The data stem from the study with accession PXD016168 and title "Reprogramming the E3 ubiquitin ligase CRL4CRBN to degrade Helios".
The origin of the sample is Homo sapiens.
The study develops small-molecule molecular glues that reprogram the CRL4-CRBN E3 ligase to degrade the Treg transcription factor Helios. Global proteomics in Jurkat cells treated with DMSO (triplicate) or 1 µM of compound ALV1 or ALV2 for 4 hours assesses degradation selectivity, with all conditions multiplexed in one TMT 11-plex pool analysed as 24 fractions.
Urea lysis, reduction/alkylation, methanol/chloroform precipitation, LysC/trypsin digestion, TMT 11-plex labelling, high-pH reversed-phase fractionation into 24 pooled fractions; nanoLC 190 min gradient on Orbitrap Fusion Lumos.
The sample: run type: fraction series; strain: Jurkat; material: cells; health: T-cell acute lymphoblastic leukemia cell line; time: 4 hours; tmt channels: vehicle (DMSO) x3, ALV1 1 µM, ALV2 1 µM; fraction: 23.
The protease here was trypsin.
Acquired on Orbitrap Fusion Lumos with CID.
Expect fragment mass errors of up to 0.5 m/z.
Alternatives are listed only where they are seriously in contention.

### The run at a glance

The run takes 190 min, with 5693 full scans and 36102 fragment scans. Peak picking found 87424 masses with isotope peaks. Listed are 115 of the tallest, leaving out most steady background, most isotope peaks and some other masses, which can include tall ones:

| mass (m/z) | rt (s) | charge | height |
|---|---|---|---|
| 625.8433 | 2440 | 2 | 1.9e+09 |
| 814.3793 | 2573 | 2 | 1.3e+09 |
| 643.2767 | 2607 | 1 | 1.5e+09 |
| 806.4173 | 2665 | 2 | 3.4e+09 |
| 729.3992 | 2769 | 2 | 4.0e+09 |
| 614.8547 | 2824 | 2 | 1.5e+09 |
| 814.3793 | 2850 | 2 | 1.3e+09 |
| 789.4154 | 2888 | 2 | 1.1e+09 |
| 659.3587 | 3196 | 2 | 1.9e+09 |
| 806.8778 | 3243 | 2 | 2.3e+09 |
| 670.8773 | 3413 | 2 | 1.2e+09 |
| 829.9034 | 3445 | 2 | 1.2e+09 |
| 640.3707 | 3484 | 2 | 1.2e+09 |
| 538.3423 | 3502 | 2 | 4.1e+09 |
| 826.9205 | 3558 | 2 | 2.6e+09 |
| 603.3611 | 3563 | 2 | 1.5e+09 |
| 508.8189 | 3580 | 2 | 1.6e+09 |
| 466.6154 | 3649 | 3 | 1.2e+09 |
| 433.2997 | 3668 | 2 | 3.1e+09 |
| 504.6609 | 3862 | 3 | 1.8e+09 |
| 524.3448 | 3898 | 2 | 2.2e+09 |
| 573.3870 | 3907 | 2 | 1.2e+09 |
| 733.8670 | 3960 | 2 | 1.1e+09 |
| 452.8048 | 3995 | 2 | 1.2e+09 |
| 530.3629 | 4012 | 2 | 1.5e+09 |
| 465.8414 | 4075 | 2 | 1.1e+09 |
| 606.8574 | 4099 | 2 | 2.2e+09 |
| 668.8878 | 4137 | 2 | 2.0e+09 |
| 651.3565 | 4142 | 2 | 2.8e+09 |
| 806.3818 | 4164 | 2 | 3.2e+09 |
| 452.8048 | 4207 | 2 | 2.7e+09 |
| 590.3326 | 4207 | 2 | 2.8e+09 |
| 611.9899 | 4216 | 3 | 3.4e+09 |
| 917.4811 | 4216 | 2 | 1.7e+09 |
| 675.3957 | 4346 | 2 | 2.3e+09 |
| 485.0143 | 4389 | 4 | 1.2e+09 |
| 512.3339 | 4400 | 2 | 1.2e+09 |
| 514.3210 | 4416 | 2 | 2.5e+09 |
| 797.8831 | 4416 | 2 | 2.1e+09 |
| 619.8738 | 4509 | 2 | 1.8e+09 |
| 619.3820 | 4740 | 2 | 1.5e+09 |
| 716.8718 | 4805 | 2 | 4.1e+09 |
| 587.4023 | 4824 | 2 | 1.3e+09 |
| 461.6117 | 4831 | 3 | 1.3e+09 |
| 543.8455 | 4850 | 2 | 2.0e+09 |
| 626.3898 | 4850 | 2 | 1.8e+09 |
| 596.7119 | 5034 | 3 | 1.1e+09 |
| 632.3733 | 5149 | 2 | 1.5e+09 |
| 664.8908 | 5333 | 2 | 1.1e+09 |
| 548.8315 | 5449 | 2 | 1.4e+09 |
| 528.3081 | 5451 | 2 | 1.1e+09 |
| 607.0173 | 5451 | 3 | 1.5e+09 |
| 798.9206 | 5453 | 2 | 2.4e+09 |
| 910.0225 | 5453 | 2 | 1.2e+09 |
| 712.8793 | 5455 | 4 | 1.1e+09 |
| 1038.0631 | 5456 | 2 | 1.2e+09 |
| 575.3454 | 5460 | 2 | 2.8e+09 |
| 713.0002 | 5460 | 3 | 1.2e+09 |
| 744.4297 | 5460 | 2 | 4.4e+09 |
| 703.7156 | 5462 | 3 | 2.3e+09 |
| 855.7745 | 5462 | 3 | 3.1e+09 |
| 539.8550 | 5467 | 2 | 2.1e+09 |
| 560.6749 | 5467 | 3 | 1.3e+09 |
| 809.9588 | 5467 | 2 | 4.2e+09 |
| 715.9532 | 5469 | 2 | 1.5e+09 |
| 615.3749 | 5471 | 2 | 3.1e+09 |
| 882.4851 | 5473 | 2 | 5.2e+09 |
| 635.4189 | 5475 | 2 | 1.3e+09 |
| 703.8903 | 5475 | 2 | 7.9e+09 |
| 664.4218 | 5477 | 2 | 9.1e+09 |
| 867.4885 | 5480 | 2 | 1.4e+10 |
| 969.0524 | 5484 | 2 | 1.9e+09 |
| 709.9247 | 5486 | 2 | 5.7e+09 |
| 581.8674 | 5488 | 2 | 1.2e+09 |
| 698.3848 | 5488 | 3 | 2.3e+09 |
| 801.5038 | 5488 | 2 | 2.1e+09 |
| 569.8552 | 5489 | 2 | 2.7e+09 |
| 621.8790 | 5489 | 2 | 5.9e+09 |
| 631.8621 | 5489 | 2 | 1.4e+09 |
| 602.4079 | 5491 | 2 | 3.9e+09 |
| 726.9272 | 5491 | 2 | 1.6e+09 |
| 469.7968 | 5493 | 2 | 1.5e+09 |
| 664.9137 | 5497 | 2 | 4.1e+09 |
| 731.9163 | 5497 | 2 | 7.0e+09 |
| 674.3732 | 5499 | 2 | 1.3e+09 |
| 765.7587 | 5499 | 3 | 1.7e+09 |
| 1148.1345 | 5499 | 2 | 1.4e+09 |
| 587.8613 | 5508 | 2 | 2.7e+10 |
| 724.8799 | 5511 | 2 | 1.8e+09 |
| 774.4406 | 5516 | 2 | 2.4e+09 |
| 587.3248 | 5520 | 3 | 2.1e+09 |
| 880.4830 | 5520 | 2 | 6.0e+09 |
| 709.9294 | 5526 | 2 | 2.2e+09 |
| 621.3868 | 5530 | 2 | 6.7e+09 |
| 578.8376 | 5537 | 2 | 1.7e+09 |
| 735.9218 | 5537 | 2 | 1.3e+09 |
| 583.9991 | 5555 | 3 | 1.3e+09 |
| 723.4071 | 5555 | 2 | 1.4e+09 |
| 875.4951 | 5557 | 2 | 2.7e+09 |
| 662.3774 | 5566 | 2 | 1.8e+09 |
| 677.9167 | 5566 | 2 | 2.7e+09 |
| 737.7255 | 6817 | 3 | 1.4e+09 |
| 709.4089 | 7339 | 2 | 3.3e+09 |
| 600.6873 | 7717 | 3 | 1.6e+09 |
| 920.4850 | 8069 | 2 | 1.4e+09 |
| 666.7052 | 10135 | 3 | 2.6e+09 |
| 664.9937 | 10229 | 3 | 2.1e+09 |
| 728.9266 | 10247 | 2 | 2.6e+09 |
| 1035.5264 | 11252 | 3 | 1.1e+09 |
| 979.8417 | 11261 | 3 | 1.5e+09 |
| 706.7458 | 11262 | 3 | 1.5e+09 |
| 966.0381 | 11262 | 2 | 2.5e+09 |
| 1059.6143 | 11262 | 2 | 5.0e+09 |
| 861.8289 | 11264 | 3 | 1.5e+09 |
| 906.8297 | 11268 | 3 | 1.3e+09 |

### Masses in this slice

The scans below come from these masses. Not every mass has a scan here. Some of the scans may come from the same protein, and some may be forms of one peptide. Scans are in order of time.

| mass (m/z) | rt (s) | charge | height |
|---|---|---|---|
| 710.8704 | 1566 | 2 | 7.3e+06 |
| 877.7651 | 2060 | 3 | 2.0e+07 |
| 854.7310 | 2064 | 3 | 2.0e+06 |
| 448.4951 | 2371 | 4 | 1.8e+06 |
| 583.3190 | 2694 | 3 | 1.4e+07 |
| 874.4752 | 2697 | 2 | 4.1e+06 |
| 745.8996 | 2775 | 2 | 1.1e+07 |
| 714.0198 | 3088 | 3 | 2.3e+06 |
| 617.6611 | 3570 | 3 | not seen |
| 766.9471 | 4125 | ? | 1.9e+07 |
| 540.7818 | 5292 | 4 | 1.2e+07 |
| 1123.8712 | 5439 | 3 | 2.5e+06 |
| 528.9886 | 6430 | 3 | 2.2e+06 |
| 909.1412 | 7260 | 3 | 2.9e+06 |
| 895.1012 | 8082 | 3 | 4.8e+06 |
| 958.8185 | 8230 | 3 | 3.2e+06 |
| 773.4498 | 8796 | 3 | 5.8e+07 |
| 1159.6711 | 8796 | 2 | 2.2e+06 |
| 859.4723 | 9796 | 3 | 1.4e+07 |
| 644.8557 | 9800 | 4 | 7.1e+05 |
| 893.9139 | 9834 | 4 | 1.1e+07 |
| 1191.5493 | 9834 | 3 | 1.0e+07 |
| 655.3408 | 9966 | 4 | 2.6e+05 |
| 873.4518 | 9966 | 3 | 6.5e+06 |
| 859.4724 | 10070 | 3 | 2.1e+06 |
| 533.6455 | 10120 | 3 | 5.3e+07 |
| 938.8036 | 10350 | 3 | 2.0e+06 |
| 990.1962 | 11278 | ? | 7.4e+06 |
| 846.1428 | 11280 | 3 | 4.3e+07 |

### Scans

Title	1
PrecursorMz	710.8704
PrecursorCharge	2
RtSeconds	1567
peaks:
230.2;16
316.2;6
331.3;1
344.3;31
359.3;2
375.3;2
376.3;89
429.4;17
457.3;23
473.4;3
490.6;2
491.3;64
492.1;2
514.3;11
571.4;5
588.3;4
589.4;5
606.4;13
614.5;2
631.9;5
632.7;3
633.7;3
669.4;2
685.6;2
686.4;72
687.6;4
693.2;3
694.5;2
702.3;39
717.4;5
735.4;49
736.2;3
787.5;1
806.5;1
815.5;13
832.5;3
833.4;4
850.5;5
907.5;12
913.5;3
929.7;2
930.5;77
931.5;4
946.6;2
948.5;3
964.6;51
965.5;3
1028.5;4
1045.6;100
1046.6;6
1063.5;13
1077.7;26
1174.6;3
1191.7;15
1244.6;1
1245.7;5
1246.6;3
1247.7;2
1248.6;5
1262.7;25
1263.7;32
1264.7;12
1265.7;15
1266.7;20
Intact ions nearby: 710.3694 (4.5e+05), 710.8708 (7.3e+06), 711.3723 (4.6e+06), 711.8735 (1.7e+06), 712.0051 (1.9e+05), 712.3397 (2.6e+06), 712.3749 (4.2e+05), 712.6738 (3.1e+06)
Shortlist:
1) [TMT6plex]-NIGGDEDDK[TMT6plex] 0.99
From: T-cell surface glycoprotein CD3 epsilon chain (CD3E, P07766)
Fragment ions: {"a1": 316.2, "b1": 344.3, "y1": 376.3, "a2": 429.4, "b2": 457.3, "y2-H2O": 473.4, "y2": 491.3, "y2 13C": 492.1, "b3": 514.3, "b4": 571.4, "y3-H2O": 588.3, "y3-NH3": 589.4, "y3": 606.4, "b5-NH3": 669.4, "b5": 686.4, "b5 13C": 687.6, "parent-H2O(2+)": 702.3, "y4-H2O": 717.4, "y4": 735.4, "b6": 815.5, "y5-H2O": 832.5, "y5-NH3": 833.4, "y5": 850.5, "y6": 907.5, "b7-NH3": 913.5, "b7": 930.5, "b7 13C": 931.5, "y7": 964.6, "y7 13C": 965.5, "b8-NH3": 1028.5, "b8": 1045.6, "b8 13C": 1046.6, "y8": 1077.7}

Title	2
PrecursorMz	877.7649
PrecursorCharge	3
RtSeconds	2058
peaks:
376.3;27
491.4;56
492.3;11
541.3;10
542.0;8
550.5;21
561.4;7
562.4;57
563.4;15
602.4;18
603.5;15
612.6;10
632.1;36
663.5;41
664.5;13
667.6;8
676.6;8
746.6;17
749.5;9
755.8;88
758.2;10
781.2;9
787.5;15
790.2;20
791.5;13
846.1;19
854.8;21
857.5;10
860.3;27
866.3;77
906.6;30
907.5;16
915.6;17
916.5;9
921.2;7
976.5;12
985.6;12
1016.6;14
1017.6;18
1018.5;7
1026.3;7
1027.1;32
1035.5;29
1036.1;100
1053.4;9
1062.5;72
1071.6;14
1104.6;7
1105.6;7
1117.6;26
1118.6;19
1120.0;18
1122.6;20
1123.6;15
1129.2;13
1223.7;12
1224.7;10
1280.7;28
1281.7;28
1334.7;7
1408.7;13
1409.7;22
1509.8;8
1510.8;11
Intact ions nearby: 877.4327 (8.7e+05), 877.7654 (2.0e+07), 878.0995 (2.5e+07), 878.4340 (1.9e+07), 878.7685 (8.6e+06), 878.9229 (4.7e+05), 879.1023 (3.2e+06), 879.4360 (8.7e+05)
Shortlist:
1) [TMT6plex]-EGSVGQQTTYQTSEDQTADK[TMT6plex] 0.99
From: Retroelement silencing factor 1 (RESF1, Q9HCM1)
Fragment ions: {"y1": 376.3, "y2": 491.4, "y2 13C": 492.3, "y3": 562.4, "y3 13C": 563.4, "b4": 602.4, "y9(2+)": 612.6, "b10-H2O(2+)": 632.1, "y4": 663.5, "y4 13C": 664.5, "y10-H2O(2+)": 667.6, "y10(2+)": 676.6, "b12-H2O(2+)": 746.6, "b12(2+)": 755.8, "y11(2+)": 758.2, "b6": 787.5, "y5": 791.5, "y6": 906.6, "y6 13C": 907.5, "b7": 915.6, "b7 13C": 916.5, "b15(2+)": 921.2, "b8": 1016.6, "y7-H2O": 1017.6, "y7": 1035.5, "y8-H2O": 1104.6, "b9": 1117.6, "b9 13C": 1118.6, "y8": 1122.6, "y8 13C": 1123.6, "y9": 1223.7, "y9 13C": 1224.7, "b10": 1280.7, "b10 13C": 1281.7, "y10-NH3": 1334.7, "b11": 1408.7, "b12": 1509.8}

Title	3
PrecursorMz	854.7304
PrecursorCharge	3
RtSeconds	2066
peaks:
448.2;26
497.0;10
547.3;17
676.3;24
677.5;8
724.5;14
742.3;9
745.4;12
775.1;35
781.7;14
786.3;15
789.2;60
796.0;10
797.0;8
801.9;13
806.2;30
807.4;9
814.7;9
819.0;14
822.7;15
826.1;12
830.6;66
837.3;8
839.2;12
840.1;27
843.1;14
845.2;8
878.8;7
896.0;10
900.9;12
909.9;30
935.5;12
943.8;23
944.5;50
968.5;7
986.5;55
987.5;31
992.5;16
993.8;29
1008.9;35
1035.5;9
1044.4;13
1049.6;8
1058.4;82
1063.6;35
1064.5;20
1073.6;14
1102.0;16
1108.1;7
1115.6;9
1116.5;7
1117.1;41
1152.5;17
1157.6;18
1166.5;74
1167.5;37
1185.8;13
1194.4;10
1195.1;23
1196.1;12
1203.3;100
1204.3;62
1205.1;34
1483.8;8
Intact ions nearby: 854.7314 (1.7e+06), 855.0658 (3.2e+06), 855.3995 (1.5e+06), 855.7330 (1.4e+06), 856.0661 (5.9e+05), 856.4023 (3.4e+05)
Shortlist:
1) [TMT6plex]-TSEEMGAGAPMREPGSPAESEGR 0.99
From: Signal peptide peptidase-like 2B (SPPL2B, Q8TCT7)
Fragment ions: {"y4": 448.2, "b3": 547.3, "b4": 676.3, "b4 13C": 677.5, "b12(2+)": 724.5, "y7": 745.4, "y15(2+)": 786.3, "b13(2+)": 789.2, "y16(2+)": 814.7, "b14(2+)": 837.3, "y18(2+)": 878.8, "b16(2+)": 909.9, "b7": 935.5, "y19(2+)": 943.8, "y10-H2O": 968.5, "y10": 986.5, "y10 13C": 987.5, "b8": 992.5, "b18(2+)": 993.8, "y20(2+)": 1008.9, "a9": 1035.5, "b19(2+)": 1058.4, "b9": 1063.6, "b9 13C": 1064.5, "b20(2+)": 1102.0, "y11": 1115.6, "b22-H2O(2+)": 1185.8}

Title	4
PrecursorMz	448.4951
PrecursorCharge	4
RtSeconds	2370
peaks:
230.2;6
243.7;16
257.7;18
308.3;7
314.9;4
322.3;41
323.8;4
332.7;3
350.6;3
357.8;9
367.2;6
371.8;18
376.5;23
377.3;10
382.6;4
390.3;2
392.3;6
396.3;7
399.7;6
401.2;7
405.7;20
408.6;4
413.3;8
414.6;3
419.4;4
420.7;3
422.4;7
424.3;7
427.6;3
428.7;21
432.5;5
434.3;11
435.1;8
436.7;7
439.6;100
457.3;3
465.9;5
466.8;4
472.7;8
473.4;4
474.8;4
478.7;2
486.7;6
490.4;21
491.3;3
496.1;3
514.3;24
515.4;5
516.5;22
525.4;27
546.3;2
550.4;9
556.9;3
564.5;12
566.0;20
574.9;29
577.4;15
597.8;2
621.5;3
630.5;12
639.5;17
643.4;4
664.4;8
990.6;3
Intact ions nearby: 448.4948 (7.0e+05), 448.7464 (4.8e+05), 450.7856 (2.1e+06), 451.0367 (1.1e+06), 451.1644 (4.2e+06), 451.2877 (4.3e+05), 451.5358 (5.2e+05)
Shortlist:
1) [TMT6plex]-FHEVTFHSSNK[TMT6plex] 0.99
From: Retroelement silencing factor 1 (RESF1, Q9HCM1)
Fragment ions: {"b2(2+)": 257.7, "b3(2+)": 322.3, "y4(2+)": 332.7, "b4(2+)": 371.8, "y5(2+)": 401.2, "b8(3+)": 405.7, "b5-H2O(2+)": 413.3, "b5(2+)": 422.4, "b10(3+) or y10(3+)": 472.7, "y6(2+)": 474.8, "y2": 490.4, "y2 13C": 491.3, "b2": 514.3, "b2 13C": 515.4, "y7-H2O(2+)": 516.5, "y7(2+)": 525.4, "b7(2+)": 564.5, "y8-H2O(2+)": 566.0, "y8(2+)": 574.9, "y3": 577.4, "y9-H2O(2+)": 630.5, "y9(2+)": 639.5, "b3": 643.4, "y4": 664.4, "b6": 990.6}

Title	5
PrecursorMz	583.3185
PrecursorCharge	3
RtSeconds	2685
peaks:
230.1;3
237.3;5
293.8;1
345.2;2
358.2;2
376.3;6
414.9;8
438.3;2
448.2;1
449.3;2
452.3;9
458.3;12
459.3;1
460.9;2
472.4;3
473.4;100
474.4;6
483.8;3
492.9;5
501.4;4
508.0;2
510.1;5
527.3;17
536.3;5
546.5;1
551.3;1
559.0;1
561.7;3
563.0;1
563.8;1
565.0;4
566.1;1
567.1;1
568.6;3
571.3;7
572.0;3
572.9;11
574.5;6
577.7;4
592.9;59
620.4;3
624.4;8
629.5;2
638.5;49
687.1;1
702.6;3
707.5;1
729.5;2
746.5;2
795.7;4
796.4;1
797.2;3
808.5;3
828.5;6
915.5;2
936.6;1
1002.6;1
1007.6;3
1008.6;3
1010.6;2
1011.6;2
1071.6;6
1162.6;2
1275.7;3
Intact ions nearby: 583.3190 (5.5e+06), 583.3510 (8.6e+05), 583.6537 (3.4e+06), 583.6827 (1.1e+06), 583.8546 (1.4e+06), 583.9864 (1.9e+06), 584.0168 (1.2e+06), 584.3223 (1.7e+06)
Shortlist:
1) [TMT6plex]-QQNEVSSC[Carbamidomethyl]IPK[TMT6plex] 0.99
From: HAUS augmin-like complex subunit 2 (HAUS2, Q9NVX0)
Fragment ions: {"y2(2+)": 237.3, "y1": 376.3, "b5(2+)": 414.9, "b6(2+) or a2": 458.3, "y2": 473.4, "y2 13C": 474.4, "b7-H2O(2+)": 492.9, "b8-H2O(2+)": 572.9, "b9(2+)": 638.5, "b5": 828.5, "b6": 915.5, "b8": 1162.6, "b9": 1275.7}

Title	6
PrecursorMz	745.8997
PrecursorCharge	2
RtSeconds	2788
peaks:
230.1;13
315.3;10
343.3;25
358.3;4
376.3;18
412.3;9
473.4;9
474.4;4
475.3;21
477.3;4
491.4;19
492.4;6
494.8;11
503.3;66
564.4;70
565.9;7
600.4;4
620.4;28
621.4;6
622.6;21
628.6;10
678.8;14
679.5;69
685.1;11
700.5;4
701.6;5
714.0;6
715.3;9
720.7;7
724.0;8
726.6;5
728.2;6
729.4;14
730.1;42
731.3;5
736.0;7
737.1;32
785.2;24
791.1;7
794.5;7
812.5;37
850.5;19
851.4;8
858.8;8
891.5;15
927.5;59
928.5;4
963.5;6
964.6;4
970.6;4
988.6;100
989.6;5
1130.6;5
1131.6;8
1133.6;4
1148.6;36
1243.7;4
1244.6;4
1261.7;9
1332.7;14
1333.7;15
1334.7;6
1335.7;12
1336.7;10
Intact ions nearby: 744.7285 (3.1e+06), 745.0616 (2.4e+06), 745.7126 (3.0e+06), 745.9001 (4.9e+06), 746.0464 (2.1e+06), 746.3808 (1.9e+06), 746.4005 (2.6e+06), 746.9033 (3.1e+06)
Shortlist:
1) [TMT6plex]-LC[Carbamidomethyl]PPDDSTK[TMT6plex] 0.99
From: Regulator of nonsense transcripts 3B (UPF3B, Q9BZI7)
Fragment ions: {"a1": 315.3, "b1": 343.3, "y1-H2O": 358.3, "y1": 376.3, "a2": 475.3, "y2": 477.3, "y7(2+)": 494.8, "b2": 503.3, "y3": 564.4, "y8-H2O(2+)": 565.9, "b3": 600.4, "y4": 679.5, "parent-H2O(2+)": 737.1, "b5": 812.5, "y6": 891.5, "b6": 927.5, "b6 13C": 928.5, "y7-H2O": 970.6, "y7": 988.6, "y7 13C": 989.6, "y8-H2O": 1130.6, "y8-NH3": 1131.6, "y8": 1148.6}

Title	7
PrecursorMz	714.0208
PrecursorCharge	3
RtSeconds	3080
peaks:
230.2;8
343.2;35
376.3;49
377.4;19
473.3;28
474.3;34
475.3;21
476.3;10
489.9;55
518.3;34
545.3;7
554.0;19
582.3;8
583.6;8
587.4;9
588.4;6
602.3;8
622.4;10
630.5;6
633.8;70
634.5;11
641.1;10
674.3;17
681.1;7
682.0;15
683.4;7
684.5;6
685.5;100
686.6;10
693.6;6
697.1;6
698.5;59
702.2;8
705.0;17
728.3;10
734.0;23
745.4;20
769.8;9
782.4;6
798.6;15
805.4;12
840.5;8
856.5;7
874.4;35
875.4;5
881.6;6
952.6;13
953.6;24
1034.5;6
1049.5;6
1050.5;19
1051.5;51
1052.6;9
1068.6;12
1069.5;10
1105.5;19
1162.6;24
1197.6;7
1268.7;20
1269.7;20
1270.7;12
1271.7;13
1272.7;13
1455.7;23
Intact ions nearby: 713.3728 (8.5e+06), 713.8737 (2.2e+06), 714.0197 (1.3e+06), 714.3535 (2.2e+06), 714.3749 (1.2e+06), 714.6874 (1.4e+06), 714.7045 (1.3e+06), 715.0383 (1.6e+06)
Shortlist:
1) VTDTQEAEC[Carbamidomethyl]AGPPVPDPK[TMT6plex] 0.99
From: Tetratricopeptide repeat protein 1 (TTC1, Q99614)
Fragment ions: {"y4(2+)": 343.2, "y1": 376.3, "y2": 473.3, "y7(2+)": 489.9, "b5": 545.3, "y9(2+)": 554.0, "b12(2+)": 630.5, "y10(2+)": 633.8, "b6": 674.3, "y4": 685.5, "y4 13C": 686.6, "y11(2+)": 698.5, "b14(2+) or b7-NH3": 728.3, "y12(2+)": 734.0, "b7": 745.4, "y13(2+)": 798.6, "b8-H2O": 856.5, "b8": 874.4, "b8 13C": 875.4, "y6": 881.6, "b9": 1034.5, "b10": 1105.5, "b11": 1162.6, "b14": 1455.7}

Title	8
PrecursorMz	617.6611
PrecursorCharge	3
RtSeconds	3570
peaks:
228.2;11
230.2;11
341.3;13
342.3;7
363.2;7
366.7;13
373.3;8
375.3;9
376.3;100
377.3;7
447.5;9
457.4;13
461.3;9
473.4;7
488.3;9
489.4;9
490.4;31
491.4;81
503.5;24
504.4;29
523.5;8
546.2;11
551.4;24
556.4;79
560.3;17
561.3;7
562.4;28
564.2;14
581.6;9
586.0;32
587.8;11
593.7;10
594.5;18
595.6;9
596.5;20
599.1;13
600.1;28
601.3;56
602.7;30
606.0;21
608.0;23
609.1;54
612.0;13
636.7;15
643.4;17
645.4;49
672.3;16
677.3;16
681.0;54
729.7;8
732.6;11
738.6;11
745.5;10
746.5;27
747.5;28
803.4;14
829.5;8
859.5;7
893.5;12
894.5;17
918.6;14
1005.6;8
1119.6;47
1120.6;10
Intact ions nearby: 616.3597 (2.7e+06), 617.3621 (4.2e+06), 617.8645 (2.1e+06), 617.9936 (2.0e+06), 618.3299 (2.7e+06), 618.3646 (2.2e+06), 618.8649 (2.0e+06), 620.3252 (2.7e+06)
Shortlist:
1) [TMT6plex]-NIVSC[Carbamidomethyl]DSNIGADK[TMT6plex] 0.99
From: Zinc finger protein 280D (ZNF280D, Q6N043)
Fragment ions: {"y5(2+)": 366.7, "y1": 376.3, "y1 13C": 377.3, "b2": 457.4, "y2-H2O": 473.4, "y2": 491.4, "b7(2+)": 503.5, "b8-H2O(2+)": 551.4, "b3": 556.4, "b8(2+)": 560.3, "y3": 562.4, "b9-H2O(2+)": 608.0, "parent-H2O(3+)": 612.0, "b4": 643.4, "b10(2+)": 645.4, "b11(2+)": 681.0, "y5": 732.6, "b12(2+)": 738.6, "y12-H2O(2+)": 745.5, "b5": 803.4, "y6-NH3": 829.5, "b6": 918.6, "b7": 1005.6, "b8": 1119.6, "b8 13C": 1120.6}

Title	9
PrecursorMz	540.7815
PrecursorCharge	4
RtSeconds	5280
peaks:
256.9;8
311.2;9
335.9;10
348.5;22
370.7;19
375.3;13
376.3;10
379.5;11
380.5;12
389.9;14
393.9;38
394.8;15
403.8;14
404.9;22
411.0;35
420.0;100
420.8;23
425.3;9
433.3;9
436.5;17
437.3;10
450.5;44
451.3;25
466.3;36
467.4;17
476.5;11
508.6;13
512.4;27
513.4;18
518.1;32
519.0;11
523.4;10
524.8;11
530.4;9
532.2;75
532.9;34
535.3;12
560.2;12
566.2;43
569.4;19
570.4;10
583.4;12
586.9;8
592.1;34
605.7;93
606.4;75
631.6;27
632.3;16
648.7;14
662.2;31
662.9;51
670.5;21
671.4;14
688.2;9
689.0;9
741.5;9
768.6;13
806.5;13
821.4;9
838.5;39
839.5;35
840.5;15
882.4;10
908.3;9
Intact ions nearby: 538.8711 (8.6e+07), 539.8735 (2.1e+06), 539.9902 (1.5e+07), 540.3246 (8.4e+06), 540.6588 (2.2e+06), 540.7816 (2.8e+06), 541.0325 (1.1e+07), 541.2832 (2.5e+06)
Shortlist:
1) [TMT6plex]-VHC[Carbamidomethyl]C[Carbamidomethyl]LYFIPATGHSLR 0.99
From: Septin-9 (SEPTIN9, Q9UHD8)
Fragment ions: {"y4(2+)": 256.9, "y6(2+)": 335.9, "y3": 375.3, "b4(2+)": 393.9, "y8(2+)": 420.0, "b5(2+)": 450.5, "b2": 466.3, "y9(2+)": 476.5, "y4": 512.4, "y5": 569.4, "y11(2+)": 631.6, "b8(2+)": 662.2, "b15(3+)": 662.9, "y6": 670.5, "y7": 741.5, "y8": 838.5}

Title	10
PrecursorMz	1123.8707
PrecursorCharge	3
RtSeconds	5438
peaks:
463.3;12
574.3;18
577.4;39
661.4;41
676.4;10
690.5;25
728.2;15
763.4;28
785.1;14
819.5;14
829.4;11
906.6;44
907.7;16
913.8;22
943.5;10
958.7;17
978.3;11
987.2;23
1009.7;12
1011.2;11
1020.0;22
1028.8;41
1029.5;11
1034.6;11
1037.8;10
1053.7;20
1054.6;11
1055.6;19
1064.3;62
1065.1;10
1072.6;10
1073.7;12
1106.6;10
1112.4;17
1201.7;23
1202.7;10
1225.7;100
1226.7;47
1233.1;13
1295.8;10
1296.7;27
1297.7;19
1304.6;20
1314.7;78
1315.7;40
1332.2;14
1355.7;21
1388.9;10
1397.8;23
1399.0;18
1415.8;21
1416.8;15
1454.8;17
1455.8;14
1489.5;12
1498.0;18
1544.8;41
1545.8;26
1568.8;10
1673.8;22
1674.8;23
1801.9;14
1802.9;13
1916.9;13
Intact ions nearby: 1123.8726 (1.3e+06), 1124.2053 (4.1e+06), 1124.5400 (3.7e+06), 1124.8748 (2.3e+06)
Shortlist:
1) [TMT6plex]-GESASPANEEITEEQNGTAN[Deamidated]GFSEINSK[TMT6plex] 0.95
From: Polycomb protein SUZ12 (SUZ12, Q15022)
Fragment ions: {"y2": 463.3, "b4": 574.3, "y3": 577.4, "b5": 661.4, "y4": 690.5, "y12(2+)": 728.2, "y13(2+)": 785.1, "y5": 819.5, "b7": 829.4, "y6": 906.6, "y6 13C": 907.7, "y15(2+)": 913.8, "b8": 943.5, "b16(2+)": 958.7, "y16(2+) or b17-H2O(2+)": 978.3, "b17(2+)": 987.2, "y17(2+)": 1028.8, "b18(2+)": 1037.8, "y7": 1053.7, "y7 13C": 1054.6, "b9-NH3": 1055.6, "b19-H2O(2+)": 1064.3, "b9": 1072.6, "b10": 1201.7, "b10 13C": 1202.7, "y9": 1225.7, "y9 13C": 1226.7, "y10": 1296.7, "b11": 1314.7, "b11 13C": 1315.7, "y11": 1397.8, "b12": 1415.8, "b12 13C": 1416.8, "y12": 1454.8, "y12 13C": 1455.8, "b27(2+)": 1498.0, "b13": 1544.8, "b13 13C": 1545.8, "y13": 1568.8, "b14": 1673.8, "b14 13C": 1674.8, "b15": 1801.9, "b15 13C": 1802.9}

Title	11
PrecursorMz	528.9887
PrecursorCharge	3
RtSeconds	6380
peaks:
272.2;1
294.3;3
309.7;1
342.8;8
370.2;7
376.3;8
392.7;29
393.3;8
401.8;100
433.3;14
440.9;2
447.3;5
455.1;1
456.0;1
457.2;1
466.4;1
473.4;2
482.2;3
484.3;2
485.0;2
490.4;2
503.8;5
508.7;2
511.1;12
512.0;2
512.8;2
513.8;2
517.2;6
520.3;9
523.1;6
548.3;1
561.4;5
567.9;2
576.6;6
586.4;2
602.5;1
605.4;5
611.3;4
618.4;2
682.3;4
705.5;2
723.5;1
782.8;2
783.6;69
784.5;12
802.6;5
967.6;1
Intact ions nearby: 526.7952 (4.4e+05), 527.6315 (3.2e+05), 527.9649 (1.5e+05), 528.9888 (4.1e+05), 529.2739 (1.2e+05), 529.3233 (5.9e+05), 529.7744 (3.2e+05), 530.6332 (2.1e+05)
Shortlist:
1) [TMT6plex]-LFPPVPSGQGK[TMT6plex] 0.99
From: Glutamate-rich protein 1 (ERICH1, Q86X53)
Fragment ions: {"b4(2+)": 342.8, "y1": 376.3, "b5(2+) or y6-H2O(2+)": 392.7, "y6(2+)": 401.8, "y2": 433.3, "b2": 490.4, "parent-H2O(3+)": 523.1, "y3": 561.4, "b10(2+)": 605.4, "y4": 618.4, "b5": 783.6, "b5 13C": 784.5, "y6": 802.6}

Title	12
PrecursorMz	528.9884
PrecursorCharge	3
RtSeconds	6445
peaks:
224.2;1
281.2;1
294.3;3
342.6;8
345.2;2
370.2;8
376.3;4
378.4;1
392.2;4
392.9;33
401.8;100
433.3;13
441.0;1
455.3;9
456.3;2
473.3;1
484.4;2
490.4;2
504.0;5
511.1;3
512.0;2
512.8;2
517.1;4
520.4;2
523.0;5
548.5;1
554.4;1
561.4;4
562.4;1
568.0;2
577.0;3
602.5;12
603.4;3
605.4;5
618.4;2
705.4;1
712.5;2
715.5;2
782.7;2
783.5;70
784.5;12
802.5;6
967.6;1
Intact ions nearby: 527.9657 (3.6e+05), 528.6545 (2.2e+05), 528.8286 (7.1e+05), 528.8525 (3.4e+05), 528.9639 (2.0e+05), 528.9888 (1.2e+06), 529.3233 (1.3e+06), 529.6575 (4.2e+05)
Same precursor as scan 11. Recurring here: that scan's b2, b5, b10(2+), y1, y2, y3, y6 and y6(2+).
Shortlist:
1) [TMT6plex]-LFPPVPSGQGK[TMT6plex] 0.99
From: Glutamate-rich protein 1 (ERICH1, Q86X53)
Fragment ions: {"b3(2+)": 294.3, "b4(2+) or b8(3+)": 342.6, "y1": 376.3, "b5(2+)": 392.2, "y6(2+)": 401.8, "y2": 433.3, "b2": 490.4, "b8-H2O(2+)": 504.0, "parent-H2O(3+)": 523.0, "y3": 561.4, "y3 13C": 562.4, "b9(2+)": 577.0, "b10(2+)": 605.4, "y5": 705.4, "b5": 783.5, "b5 13C": 784.5, "y6": 802.5, "b7": 967.6}

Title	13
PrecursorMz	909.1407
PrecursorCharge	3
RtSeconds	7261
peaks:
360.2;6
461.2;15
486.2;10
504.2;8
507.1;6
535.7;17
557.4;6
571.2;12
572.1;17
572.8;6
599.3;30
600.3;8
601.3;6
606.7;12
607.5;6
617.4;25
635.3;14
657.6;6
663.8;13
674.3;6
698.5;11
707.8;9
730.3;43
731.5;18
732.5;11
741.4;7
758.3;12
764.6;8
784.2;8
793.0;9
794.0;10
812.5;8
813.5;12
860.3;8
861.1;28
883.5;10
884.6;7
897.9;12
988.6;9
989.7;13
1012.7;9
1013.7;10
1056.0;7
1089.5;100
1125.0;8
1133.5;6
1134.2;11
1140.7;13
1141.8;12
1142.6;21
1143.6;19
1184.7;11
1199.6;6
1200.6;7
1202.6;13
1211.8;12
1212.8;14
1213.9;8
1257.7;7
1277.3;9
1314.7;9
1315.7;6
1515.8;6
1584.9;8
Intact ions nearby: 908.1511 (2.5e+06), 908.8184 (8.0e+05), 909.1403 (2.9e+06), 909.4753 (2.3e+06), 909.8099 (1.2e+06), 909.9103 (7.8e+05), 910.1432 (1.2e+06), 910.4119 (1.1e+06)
Shortlist:
1) [TMT6plex]-TLLLAAAEGAAGGSGGGPGGAEGGGVTGGAR 0.99
From: Proline-rich protein 36 (PRR36, Q9H6K5)
Fragment ions: {"y4": 360.2, "y5": 461.2, "b3": 557.4, "y14(2+)": 572.1, "y7": 617.4, "y17(2+)": 657.6, "y8": 674.3, "y9": 731.5, "b5": 741.4, "y20(2+)": 758.3, "b6": 812.5, "b7": 883.5, "b7 13C": 884.6, "b20(2+)": 897.9, "y12": 988.6, "b8": 1012.7, "b10": 1140.7, "y14": 1142.6, "y14 13C": 1143.6, "y15": 1199.6, "b11": 1211.8}

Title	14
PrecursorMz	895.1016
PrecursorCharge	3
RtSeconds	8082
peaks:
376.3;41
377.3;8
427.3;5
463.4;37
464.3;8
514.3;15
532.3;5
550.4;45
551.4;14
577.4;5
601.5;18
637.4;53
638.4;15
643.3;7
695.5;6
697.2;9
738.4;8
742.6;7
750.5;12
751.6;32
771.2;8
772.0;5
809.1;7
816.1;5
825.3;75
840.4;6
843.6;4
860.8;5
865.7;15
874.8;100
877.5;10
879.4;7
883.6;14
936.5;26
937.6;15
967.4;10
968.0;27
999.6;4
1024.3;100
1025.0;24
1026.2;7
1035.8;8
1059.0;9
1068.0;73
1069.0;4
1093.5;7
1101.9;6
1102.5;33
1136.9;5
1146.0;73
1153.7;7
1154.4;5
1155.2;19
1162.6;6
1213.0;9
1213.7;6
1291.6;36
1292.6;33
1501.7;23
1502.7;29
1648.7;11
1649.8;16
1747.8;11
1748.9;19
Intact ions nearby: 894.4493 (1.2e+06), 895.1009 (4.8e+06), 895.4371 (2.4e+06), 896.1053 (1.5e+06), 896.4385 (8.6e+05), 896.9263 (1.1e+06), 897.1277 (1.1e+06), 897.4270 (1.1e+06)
Shortlist:
1) [TMT6plex]-EVEDDDDDEPIFVGEISSSK[TMT6plex] 0.99
From: Zinc finger protein 280D (ZNF280D, Q6N043)
Fragment ions: {"y1": 376.3, "y1 13C": 377.3, "y2": 463.4, "y2 13C": 464.3, "y3-H2O": 532.3, "y3": 550.4, "y3 13C": 551.4, "y4": 637.4, "y4 13C": 638.4, "y11(2+)": 697.2, "y5": 750.5, "b11(2+)": 751.6, "b12-H2O(2+)": 816.1, "b12(2+)": 825.3, "b13-H2O(2+)": 865.7, "b13(2+)": 874.8, "y6": 879.4, "y7": 936.5, "y7 13C": 937.6, "b15(2+)": 967.4, "b16(2+)": 1024.3, "b8": 1162.6, "b9": 1291.6, "b9 13C": 1292.6, "b11": 1501.7, "b12": 1648.7, "b13": 1747.8}

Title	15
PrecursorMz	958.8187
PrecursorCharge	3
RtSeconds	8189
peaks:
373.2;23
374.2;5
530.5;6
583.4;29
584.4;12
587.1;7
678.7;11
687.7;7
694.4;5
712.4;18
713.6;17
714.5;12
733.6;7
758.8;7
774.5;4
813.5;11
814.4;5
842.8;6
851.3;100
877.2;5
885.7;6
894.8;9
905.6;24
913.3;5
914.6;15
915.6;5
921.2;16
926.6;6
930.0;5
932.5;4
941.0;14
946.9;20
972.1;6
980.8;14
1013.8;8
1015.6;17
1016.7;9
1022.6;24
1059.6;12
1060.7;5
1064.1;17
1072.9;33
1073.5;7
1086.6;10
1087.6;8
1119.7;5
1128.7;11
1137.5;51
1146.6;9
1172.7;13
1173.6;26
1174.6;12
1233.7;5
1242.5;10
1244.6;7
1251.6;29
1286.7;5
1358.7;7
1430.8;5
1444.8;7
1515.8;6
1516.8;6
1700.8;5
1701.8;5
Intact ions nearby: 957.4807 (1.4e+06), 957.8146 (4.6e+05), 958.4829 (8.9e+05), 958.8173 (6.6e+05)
Shortlist: unassigned

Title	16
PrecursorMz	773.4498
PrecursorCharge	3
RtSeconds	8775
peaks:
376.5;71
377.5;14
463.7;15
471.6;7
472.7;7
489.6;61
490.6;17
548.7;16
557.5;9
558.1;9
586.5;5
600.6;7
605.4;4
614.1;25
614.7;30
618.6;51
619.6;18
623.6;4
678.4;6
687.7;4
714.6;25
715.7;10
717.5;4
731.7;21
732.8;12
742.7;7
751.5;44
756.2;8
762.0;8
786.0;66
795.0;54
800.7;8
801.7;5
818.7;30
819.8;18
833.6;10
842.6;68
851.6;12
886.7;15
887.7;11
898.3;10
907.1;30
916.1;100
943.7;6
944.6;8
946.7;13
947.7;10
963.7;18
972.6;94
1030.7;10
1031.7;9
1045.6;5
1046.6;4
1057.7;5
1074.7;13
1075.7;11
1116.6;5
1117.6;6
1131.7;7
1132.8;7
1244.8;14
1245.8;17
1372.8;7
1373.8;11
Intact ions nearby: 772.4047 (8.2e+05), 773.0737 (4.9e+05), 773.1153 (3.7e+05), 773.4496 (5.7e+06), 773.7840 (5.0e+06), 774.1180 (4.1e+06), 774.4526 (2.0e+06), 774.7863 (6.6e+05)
Shortlist:
1) [TMT6plex]-QLGSVATGSTLQQSLELK[TMT6plex] 0.99
From: Gamma-tubulin complex component 2 (TUBGCP2, Q9BSJ2)
Fragment ions: {"y1": 376.5, "y1 13C": 377.5, "y2": 489.6, "y2 13C": 490.6, "b10-H2O(2+)": 557.5, "y3-H2O": 600.6, "b11-H2O(2+)": 614.1, "y3": 618.6, "y3 13C": 619.6, "b5": 714.6, "b5 13C": 715.7, "y4": 731.7, "y4 13C": 732.8, "y5-H2O": 800.7, "y5": 818.7, "y5 13C": 819.8, "b7": 886.7, "b8": 943.7, "y6": 946.7, "y6 13C": 947.7, "b9": 1030.7, "y7": 1074.7, "y7 13C": 1075.7, "b10": 1131.7, "b11": 1244.8, "b12": 1372.8}

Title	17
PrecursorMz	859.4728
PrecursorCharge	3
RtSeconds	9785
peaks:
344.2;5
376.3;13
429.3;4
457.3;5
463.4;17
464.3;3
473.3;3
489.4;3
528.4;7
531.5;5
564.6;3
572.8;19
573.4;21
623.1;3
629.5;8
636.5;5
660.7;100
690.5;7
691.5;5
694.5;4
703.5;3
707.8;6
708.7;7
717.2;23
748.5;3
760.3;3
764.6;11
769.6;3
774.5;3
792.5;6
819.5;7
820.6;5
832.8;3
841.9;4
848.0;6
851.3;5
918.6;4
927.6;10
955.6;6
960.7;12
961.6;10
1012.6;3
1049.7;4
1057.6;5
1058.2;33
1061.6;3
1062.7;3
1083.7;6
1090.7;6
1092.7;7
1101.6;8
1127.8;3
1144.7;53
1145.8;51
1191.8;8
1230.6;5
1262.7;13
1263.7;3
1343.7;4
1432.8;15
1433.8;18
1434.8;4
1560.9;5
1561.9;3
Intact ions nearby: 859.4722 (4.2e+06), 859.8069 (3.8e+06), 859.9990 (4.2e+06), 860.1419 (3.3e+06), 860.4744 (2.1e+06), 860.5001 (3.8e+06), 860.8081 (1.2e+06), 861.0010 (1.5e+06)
Shortlist:
1) [TMT6plex]-M[Oxidation]NSLGLVTSNGLPEVENLSK[TMT6plex] 0.99
From: Retinoblastoma-associated protein (RB1, P06400)
Fragment ions: {"y1": 376.3, "y2": 463.4, "y2 13C": 464.3, "b2-H2O": 473.3, "y8(2+)": 572.8, "y9(2+)": 629.5, "b11(2+)": 660.7, "y4": 690.5, "b12(2+)": 717.2, "b5": 748.5, "y5": 819.5, "y6": 918.6, "b7": 960.7, "b18(2+)": 1057.6, "b8": 1061.6, "b8 13C": 1062.7, "y8-NH3": 1127.8, "y8": 1144.7, "b10": 1262.7, "b10 13C": 1263.7, "b12": 1432.8}

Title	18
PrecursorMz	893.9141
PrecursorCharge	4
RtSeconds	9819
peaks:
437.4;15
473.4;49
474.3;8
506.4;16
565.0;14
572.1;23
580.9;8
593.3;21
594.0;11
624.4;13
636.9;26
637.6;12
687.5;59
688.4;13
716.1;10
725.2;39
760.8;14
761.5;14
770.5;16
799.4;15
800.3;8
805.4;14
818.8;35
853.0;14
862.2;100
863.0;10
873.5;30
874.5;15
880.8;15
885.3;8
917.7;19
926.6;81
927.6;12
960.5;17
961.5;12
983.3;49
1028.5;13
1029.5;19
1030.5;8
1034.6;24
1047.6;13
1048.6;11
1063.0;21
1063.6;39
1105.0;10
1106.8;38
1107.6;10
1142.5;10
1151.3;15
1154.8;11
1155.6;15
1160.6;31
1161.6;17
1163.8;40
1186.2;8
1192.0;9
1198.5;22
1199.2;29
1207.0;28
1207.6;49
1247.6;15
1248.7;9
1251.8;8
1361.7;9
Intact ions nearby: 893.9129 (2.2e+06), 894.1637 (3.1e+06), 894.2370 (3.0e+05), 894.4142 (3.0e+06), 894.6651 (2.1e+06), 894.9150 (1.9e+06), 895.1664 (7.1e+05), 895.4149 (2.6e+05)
Shortlist:
1) [TMT6plex]-NDDLWSSLSNSC[Carbamidomethyl]LESDFTSGGVC[Carbamidomethyl]HSDPK[TMT6plex] 0.99
From: Endoplasmic reticulum aminopeptidase 2 (ERAP2, Q6P179)
Fragment ions: {"y2": 473.4, "y2 13C": 474.3, "y8(2+)": 565.0, "y9(2+)": 593.3, "y10(2+)": 636.9, "b4 or y11(2+)": 687.5, "y13(2+)": 818.8, "y14(2+)": 862.2, "b5": 873.5, "b5 13C": 874.5, "y15(2+)": 926.6, "b6": 960.5, "b6 13C": 961.5, "y16(2+)": 983.3, "b7-H2O": 1029.5, "b7": 1047.6, "y17(2+)": 1063.0, "y18(2+)": 1106.8, "b18(2+)": 1151.3, "b8": 1160.6, "b8 13C": 1161.6, "y19(2+)": 1163.8, "y20(2+)": 1207.0, "b9": 1247.6, "b9 13C": 1248.7, "b21(2+)": 1251.8, "b10": 1361.7}

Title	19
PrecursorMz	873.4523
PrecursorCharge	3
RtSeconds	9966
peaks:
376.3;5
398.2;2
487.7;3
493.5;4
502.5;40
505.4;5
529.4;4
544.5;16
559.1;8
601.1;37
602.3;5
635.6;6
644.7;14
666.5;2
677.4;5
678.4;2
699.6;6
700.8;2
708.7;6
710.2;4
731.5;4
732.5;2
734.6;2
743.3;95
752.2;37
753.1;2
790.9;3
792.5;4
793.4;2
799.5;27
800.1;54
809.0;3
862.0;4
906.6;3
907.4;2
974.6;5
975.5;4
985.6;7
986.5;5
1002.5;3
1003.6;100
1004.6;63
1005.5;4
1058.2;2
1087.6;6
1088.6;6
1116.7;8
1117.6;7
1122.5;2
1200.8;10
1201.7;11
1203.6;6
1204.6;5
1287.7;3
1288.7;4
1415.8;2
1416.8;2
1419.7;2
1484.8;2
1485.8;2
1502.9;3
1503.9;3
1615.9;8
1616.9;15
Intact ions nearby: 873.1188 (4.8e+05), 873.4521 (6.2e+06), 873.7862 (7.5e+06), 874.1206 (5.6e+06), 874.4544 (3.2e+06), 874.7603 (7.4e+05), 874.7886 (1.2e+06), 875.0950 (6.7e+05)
Shortlist:
1) [TMT6plex]-EGIAMDQLLSQSLPNDGDEK[TMT6plex] 0.99
From: Programmed cell death protein 2-like (PDCD2L, Q9BRP1)
Fragment ions: {"y1": 376.3, "b2-H2O": 398.2, "y7(2+)": 502.5, "y2": 505.4, "b3": 529.4, "b8(2+)": 544.5, "y8(2+)": 559.1, "b9(2+)": 601.1, "b10(2+)": 644.7, "y4": 677.4, "y4 13C": 678.4, "b11(2+)": 708.7, "y11(2+)": 710.2, "b5": 731.5, "b5 13C": 732.5, "b12-H2O(2+)": 743.3, "b12(2+)": 752.2, "y5": 792.5, "y5 13C": 793.4, "b13-H2O(2+)": 799.5, "y6": 906.6, "y6 13C": 907.4, "b7": 974.6, "y7-H2O": 985.6, "y7": 1003.6, "y7 13C": 1004.6, "b8": 1087.6, "y8": 1116.7, "y8 13C": 1117.6, "b9": 1200.8, "y9": 1203.6, "y9 13C": 1204.6, "b10": 1287.7, "b11": 1415.8, "b12-NH3": 1485.8, "b12": 1502.9, "b12 13C": 1503.9, "b13": 1615.9}

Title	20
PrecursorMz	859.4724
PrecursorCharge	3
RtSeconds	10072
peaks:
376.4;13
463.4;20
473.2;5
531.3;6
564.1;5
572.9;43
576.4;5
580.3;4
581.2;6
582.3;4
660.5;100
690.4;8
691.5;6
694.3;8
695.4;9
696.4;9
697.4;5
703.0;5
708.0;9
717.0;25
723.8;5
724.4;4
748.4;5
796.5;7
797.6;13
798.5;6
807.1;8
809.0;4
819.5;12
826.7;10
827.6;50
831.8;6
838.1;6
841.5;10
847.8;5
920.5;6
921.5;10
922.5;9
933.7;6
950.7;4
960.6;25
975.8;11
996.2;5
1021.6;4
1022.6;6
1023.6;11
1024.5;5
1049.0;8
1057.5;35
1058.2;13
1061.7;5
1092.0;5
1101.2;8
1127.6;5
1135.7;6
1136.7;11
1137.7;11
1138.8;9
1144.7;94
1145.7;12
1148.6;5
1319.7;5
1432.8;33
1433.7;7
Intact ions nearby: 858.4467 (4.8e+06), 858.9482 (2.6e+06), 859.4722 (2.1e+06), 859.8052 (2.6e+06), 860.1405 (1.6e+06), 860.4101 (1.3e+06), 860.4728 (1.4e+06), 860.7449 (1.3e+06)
Same precursor as scan 17, but 5 min later. The peaks in common include scan 17's b12(2+), b18(2+), y1, y2, y4, y5, y8 and y8(2+).
Shortlist:
1) [TMT6plex]-M[Oxidation]NSLGLVTSNGLPEVENLSK[TMT6plex] 0.99
From: Retinoblastoma-associated protein (RB1, P06400)
Fragment ions: {"y1": 376.4, "y2": 463.4, "b2-H2O": 473.2, "y8(2+)": 572.9, "y3": 576.4, "b11(2+)": 660.5, "y4": 690.4, "b4": 691.5, "b12-H2O(2+)": 708.0, "b12(2+)": 717.0, "b5": 748.4, "y13(2+)": 809.0, "y5": 819.5, "b7": 960.6, "b18(2+)": 1057.5, "b8": 1061.7, "y8-NH3": 1127.6, "y8": 1144.7, "y8 13C": 1145.7, "b9": 1148.6, "b11": 1319.7, "b12": 1432.8, "b12 13C": 1433.7}

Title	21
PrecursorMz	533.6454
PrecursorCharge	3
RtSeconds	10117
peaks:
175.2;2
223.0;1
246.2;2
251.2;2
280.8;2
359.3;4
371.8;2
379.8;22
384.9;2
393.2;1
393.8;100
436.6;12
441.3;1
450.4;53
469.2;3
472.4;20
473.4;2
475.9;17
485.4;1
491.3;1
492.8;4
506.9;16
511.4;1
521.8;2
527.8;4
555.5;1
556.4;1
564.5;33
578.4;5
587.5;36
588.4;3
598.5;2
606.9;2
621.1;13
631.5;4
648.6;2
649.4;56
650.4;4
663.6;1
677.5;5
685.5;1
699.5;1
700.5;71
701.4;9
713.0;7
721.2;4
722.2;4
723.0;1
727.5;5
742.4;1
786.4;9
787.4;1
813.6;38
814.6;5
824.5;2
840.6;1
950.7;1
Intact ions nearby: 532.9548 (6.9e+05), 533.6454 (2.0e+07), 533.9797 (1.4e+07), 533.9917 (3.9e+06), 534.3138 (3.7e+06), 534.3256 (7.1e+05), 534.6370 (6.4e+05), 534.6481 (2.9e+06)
Shortlist:
1) [TMT6plex]-NFSAHLLDLLAR 0.99
From: Gamma-tubulin complex component 2 (TUBGCP2, Q9BSJ2)
Fragment ions: {"y1": 175.2, "y3": 359.3, "b5(2+)": 393.8, "b6(2+)": 450.4, "y4": 472.4, "y4 13C": 473.4, "y8(2+)": 475.9, "b7(2+)": 506.9, "parent-H2O(3+)": 527.8, "b8(2+)": 564.5, "b3": 578.4, "y5": 587.5, "y5 13C": 588.4, "b9(2+)": 621.1, "b4-H2O": 631.5, "b4": 649.4, "b4 13C": 650.4, "b10(2+)": 677.5, "y6": 700.5, "y6 13C": 701.4, "b11(2+)": 713.0, "b5": 786.4, "b5 13C": 787.4, "y7": 813.6, "y7 13C": 814.6, "y8": 950.7}

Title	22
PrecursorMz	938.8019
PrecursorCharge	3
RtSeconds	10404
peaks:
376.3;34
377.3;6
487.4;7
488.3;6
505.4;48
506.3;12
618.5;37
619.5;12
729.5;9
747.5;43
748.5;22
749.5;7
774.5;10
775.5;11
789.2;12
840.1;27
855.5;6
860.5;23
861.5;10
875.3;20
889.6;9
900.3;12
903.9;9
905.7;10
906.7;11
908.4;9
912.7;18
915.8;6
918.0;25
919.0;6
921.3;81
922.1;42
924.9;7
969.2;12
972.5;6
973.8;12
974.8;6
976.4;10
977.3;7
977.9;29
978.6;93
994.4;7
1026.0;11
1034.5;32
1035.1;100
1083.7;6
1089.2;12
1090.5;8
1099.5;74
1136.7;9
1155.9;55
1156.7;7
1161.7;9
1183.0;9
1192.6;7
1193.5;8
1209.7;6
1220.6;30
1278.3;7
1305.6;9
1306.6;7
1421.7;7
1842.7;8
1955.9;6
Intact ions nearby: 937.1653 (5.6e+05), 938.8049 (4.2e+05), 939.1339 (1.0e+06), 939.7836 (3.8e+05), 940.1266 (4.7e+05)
Shortlist:
1) [TMT6plex]-SNEDVN[Deamidated]SSELDEEYLIELEK[TMT6plex] 0.75
2) [TMT6plex]-SN[Deamidated]EDVNSSELDEEYLIELEK[TMT6plex] 0.20
From: Tetratricopeptide repeat protein 1 (TTC1, Q99614)
Fragment ions (top candidate): {"y1": 376.3, "y1 13C": 377.3, "y2": 505.4, "y2 13C": 506.3, "y3": 618.5, "y3 13C": 619.5, "y4-H2O": 729.5, "y4": 747.5, "y4 13C": 748.5, "b5": 774.5, "b12(2+)": 775.5, "b13(2+)": 840.1, "y5": 860.5, "y5 13C": 861.5, "b6": 889.6, "b14-H2O(2+)": 912.7, "b14(2+)": 921.3, "b15-H2O(2+)": 969.2, "y6": 973.8, "y6 13C": 974.8, "b7": 976.4, "b7 13C": 977.3, "b15(2+)": 977.9, "b16(2+)": 1034.5, "b17(2+)": 1099.5, "y7": 1136.7, "b18(2+)": 1155.9, "b9": 1192.6, "b10": 1305.6, "b10 13C": 1306.6}

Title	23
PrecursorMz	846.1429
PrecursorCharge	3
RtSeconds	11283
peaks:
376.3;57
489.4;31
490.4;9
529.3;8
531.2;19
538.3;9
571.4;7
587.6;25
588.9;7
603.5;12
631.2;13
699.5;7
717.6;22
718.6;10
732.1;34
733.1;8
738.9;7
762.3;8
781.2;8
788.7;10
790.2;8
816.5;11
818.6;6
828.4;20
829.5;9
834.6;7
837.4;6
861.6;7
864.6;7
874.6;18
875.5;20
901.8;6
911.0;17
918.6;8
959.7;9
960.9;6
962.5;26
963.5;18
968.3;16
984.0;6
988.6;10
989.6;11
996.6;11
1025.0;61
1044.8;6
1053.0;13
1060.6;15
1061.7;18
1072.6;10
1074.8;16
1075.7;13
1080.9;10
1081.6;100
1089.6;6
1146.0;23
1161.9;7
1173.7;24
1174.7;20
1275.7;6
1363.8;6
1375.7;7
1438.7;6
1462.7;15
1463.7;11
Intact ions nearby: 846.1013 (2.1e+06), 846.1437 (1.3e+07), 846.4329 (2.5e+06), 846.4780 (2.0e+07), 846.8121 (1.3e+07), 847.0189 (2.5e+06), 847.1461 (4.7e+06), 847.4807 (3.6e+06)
Shortlist:
1) [TMT6plex]-IMESLAWLSDSPLFDLIK[TMT6plex] 0.99
From: Retinoblastoma-associated protein (RB1, P06400)
Fragment ions: {"y1": 376.3, "y2": 489.4, "y2 13C": 490.4, "b8(2+)": 587.6, "b3": 603.5, "b9(2+)": 631.2, "y4-H2O": 699.5, "y4": 717.6, "y4 13C": 718.6, "b11(2+)": 732.1, "y11(2+)": 738.9, "y5": 864.6, "b6": 874.6, "b15(2+)": 968.3, "b16(2+)": 1025.0, "b7": 1060.6, "y7": 1074.8, "y7 13C": 1075.7, "y8": 1161.9, "b8": 1173.7, "b8 13C": 1174.7, "y10": 1363.8, "b10": 1375.7, "b11": 1462.7, "b11 13C": 1463.7}

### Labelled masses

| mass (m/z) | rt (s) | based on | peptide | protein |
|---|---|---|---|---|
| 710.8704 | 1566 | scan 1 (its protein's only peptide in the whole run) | [TMT6plex]-NIGGDEDDK[TMT6plex] | CD3E (rests on one peptide) |
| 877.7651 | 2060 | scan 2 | [TMT6plex]-EGSVGQQTTYQTSEDQTADK[TMT6plex] | RESF1 |
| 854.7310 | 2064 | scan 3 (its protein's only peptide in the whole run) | [TMT6plex]-TSEEMGAGAPMREPGSPAESEGR | SPPL2B (rests on one peptide) |
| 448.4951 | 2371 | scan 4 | [TMT6plex]-FHEVTFHSSNK[TMT6plex] | RESF1 |
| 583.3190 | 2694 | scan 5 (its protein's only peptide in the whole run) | [TMT6plex]-QQNEVSSC[Carbamidomethyl]IPK[TMT6plex] | HAUS2 (rests on one peptide) |
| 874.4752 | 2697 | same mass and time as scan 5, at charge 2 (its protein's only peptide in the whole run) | [TMT6plex]-QQNEVSSC[Carbamidomethyl]IPK[TMT6plex] | HAUS2 (rests on one peptide) |
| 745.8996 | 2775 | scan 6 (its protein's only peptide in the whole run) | [TMT6plex]-LC[Carbamidomethyl]PPDDSTK[TMT6plex] | UPF3B (rests on one peptide) |
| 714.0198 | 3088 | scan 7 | VTDTQEAEC[Carbamidomethyl]AGPPVPDPK[TMT6plex] | TTC1 |
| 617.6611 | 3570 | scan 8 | [TMT6plex]-NIVSC[Carbamidomethyl]DSNIGADK[TMT6plex] | ZNF280D |
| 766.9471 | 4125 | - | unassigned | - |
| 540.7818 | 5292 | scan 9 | [TMT6plex]-VHC[Carbamidomethyl]C[Carbamidomethyl]LYFIPATGHSLR | SEPTIN9 |
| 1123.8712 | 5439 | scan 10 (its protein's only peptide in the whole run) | [TMT6plex]-GESASPANEEITEEQNGTAN[Deamidated]GFSEINSK[TMT6plex] | SUZ12 (rests on one peptide) |
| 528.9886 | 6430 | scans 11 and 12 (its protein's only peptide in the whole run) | [TMT6plex]-LFPPVPSGQGK[TMT6plex] | ERICH1 (rests on one peptide) |
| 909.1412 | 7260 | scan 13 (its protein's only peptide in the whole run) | [TMT6plex]-TLLLAAAEGAAGGSGGGPGGAEGGGVTGGAR | PRR36 (rests on one peptide) |
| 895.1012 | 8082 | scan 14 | [TMT6plex]-EVEDDDDDEPIFVGEISSSK[TMT6plex] | ZNF280D |
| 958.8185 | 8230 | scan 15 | unassigned | - |
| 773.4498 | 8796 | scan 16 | [TMT6plex]-QLGSVATGSTLQQSLELK[TMT6plex] | TUBGCP2 |
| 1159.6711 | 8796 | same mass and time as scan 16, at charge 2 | [TMT6plex]-QLGSVATGSTLQQSLELK[TMT6plex] | TUBGCP2 |
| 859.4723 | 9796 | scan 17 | [TMT6plex]-M[Oxidation]NSLGLVTSNGLPEVENLSK[TMT6plex] | RB1 |
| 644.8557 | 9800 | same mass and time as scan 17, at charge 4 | [TMT6plex]-M[Oxidation]NSLGLVTSNGLPEVENLSK[TMT6plex] | RB1 |
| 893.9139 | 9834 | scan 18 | [TMT6plex]-NDDLWSSLSNSC[Carbamidomethyl]LESDFTSGGVC[Carbamidomethyl]HSDPK[TMT6plex] | ERAP2 |
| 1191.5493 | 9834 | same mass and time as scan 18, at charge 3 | [TMT6plex]-NDDLWSSLSNSC[Carbamidomethyl]LESDFTSGGVC[Carbamidomethyl]HSDPK[TMT6plex] | ERAP2 |
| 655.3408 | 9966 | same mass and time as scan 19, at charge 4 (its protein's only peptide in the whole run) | [TMT6plex]-EGIAMDQLLSQSLPNDGDEK[TMT6plex] | PDCD2L (rests on one peptide) |
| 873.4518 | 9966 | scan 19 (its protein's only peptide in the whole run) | [TMT6plex]-EGIAMDQLLSQSLPNDGDEK[TMT6plex] | PDCD2L (rests on one peptide) |
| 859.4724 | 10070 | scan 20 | [TMT6plex]-M[Oxidation]NSLGLVTSNGLPEVENLSK[TMT6plex] | RB1 |
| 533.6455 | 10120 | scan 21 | [TMT6plex]-NFSAHLLDLLAR | TUBGCP2 |
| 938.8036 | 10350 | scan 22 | [TMT6plex]-SNEDVN[Deamidated]SSELDEEYLIELEK[TMT6plex] (site uncertain) | TTC1 |
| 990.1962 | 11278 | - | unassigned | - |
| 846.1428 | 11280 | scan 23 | [TMT6plex]-IMESLAWLSDSPLFDLIK[TMT6plex] | RB1 |

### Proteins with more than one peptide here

- Scans 2 and 4: 2 peptides of Retroelement silencing factor 1 (RESF1, Q9HCM1). These scans cover residues 1073-1092 and 1299-1309 of its 1747 residues.
- Scans 7 and 22: 2 peptides of Tetratricopeptide repeat protein 1 (TTC1, Q99614). These scans cover residues 20-37 and 83-102 of its 292 residues.
- Scans 8 and 14: 2 peptides of Zinc finger protein 280D (ZNF280D, Q6N043). These scans cover residues 35-54 and 823-835 of its 979 residues.
- Scans 16 and 21: 2 peptides of Gamma-tubulin complex component 2 (TUBGCP2, Q9BSJ2). These scans cover residues 140-157 and 828-839 of its 902 residues.
- Scans 17, 20 and 23: 2 peptides of Retinoblastoma-associated protein (RB1, P06400). These scans cover residues 300-319 and 557-574 of its 928 residues.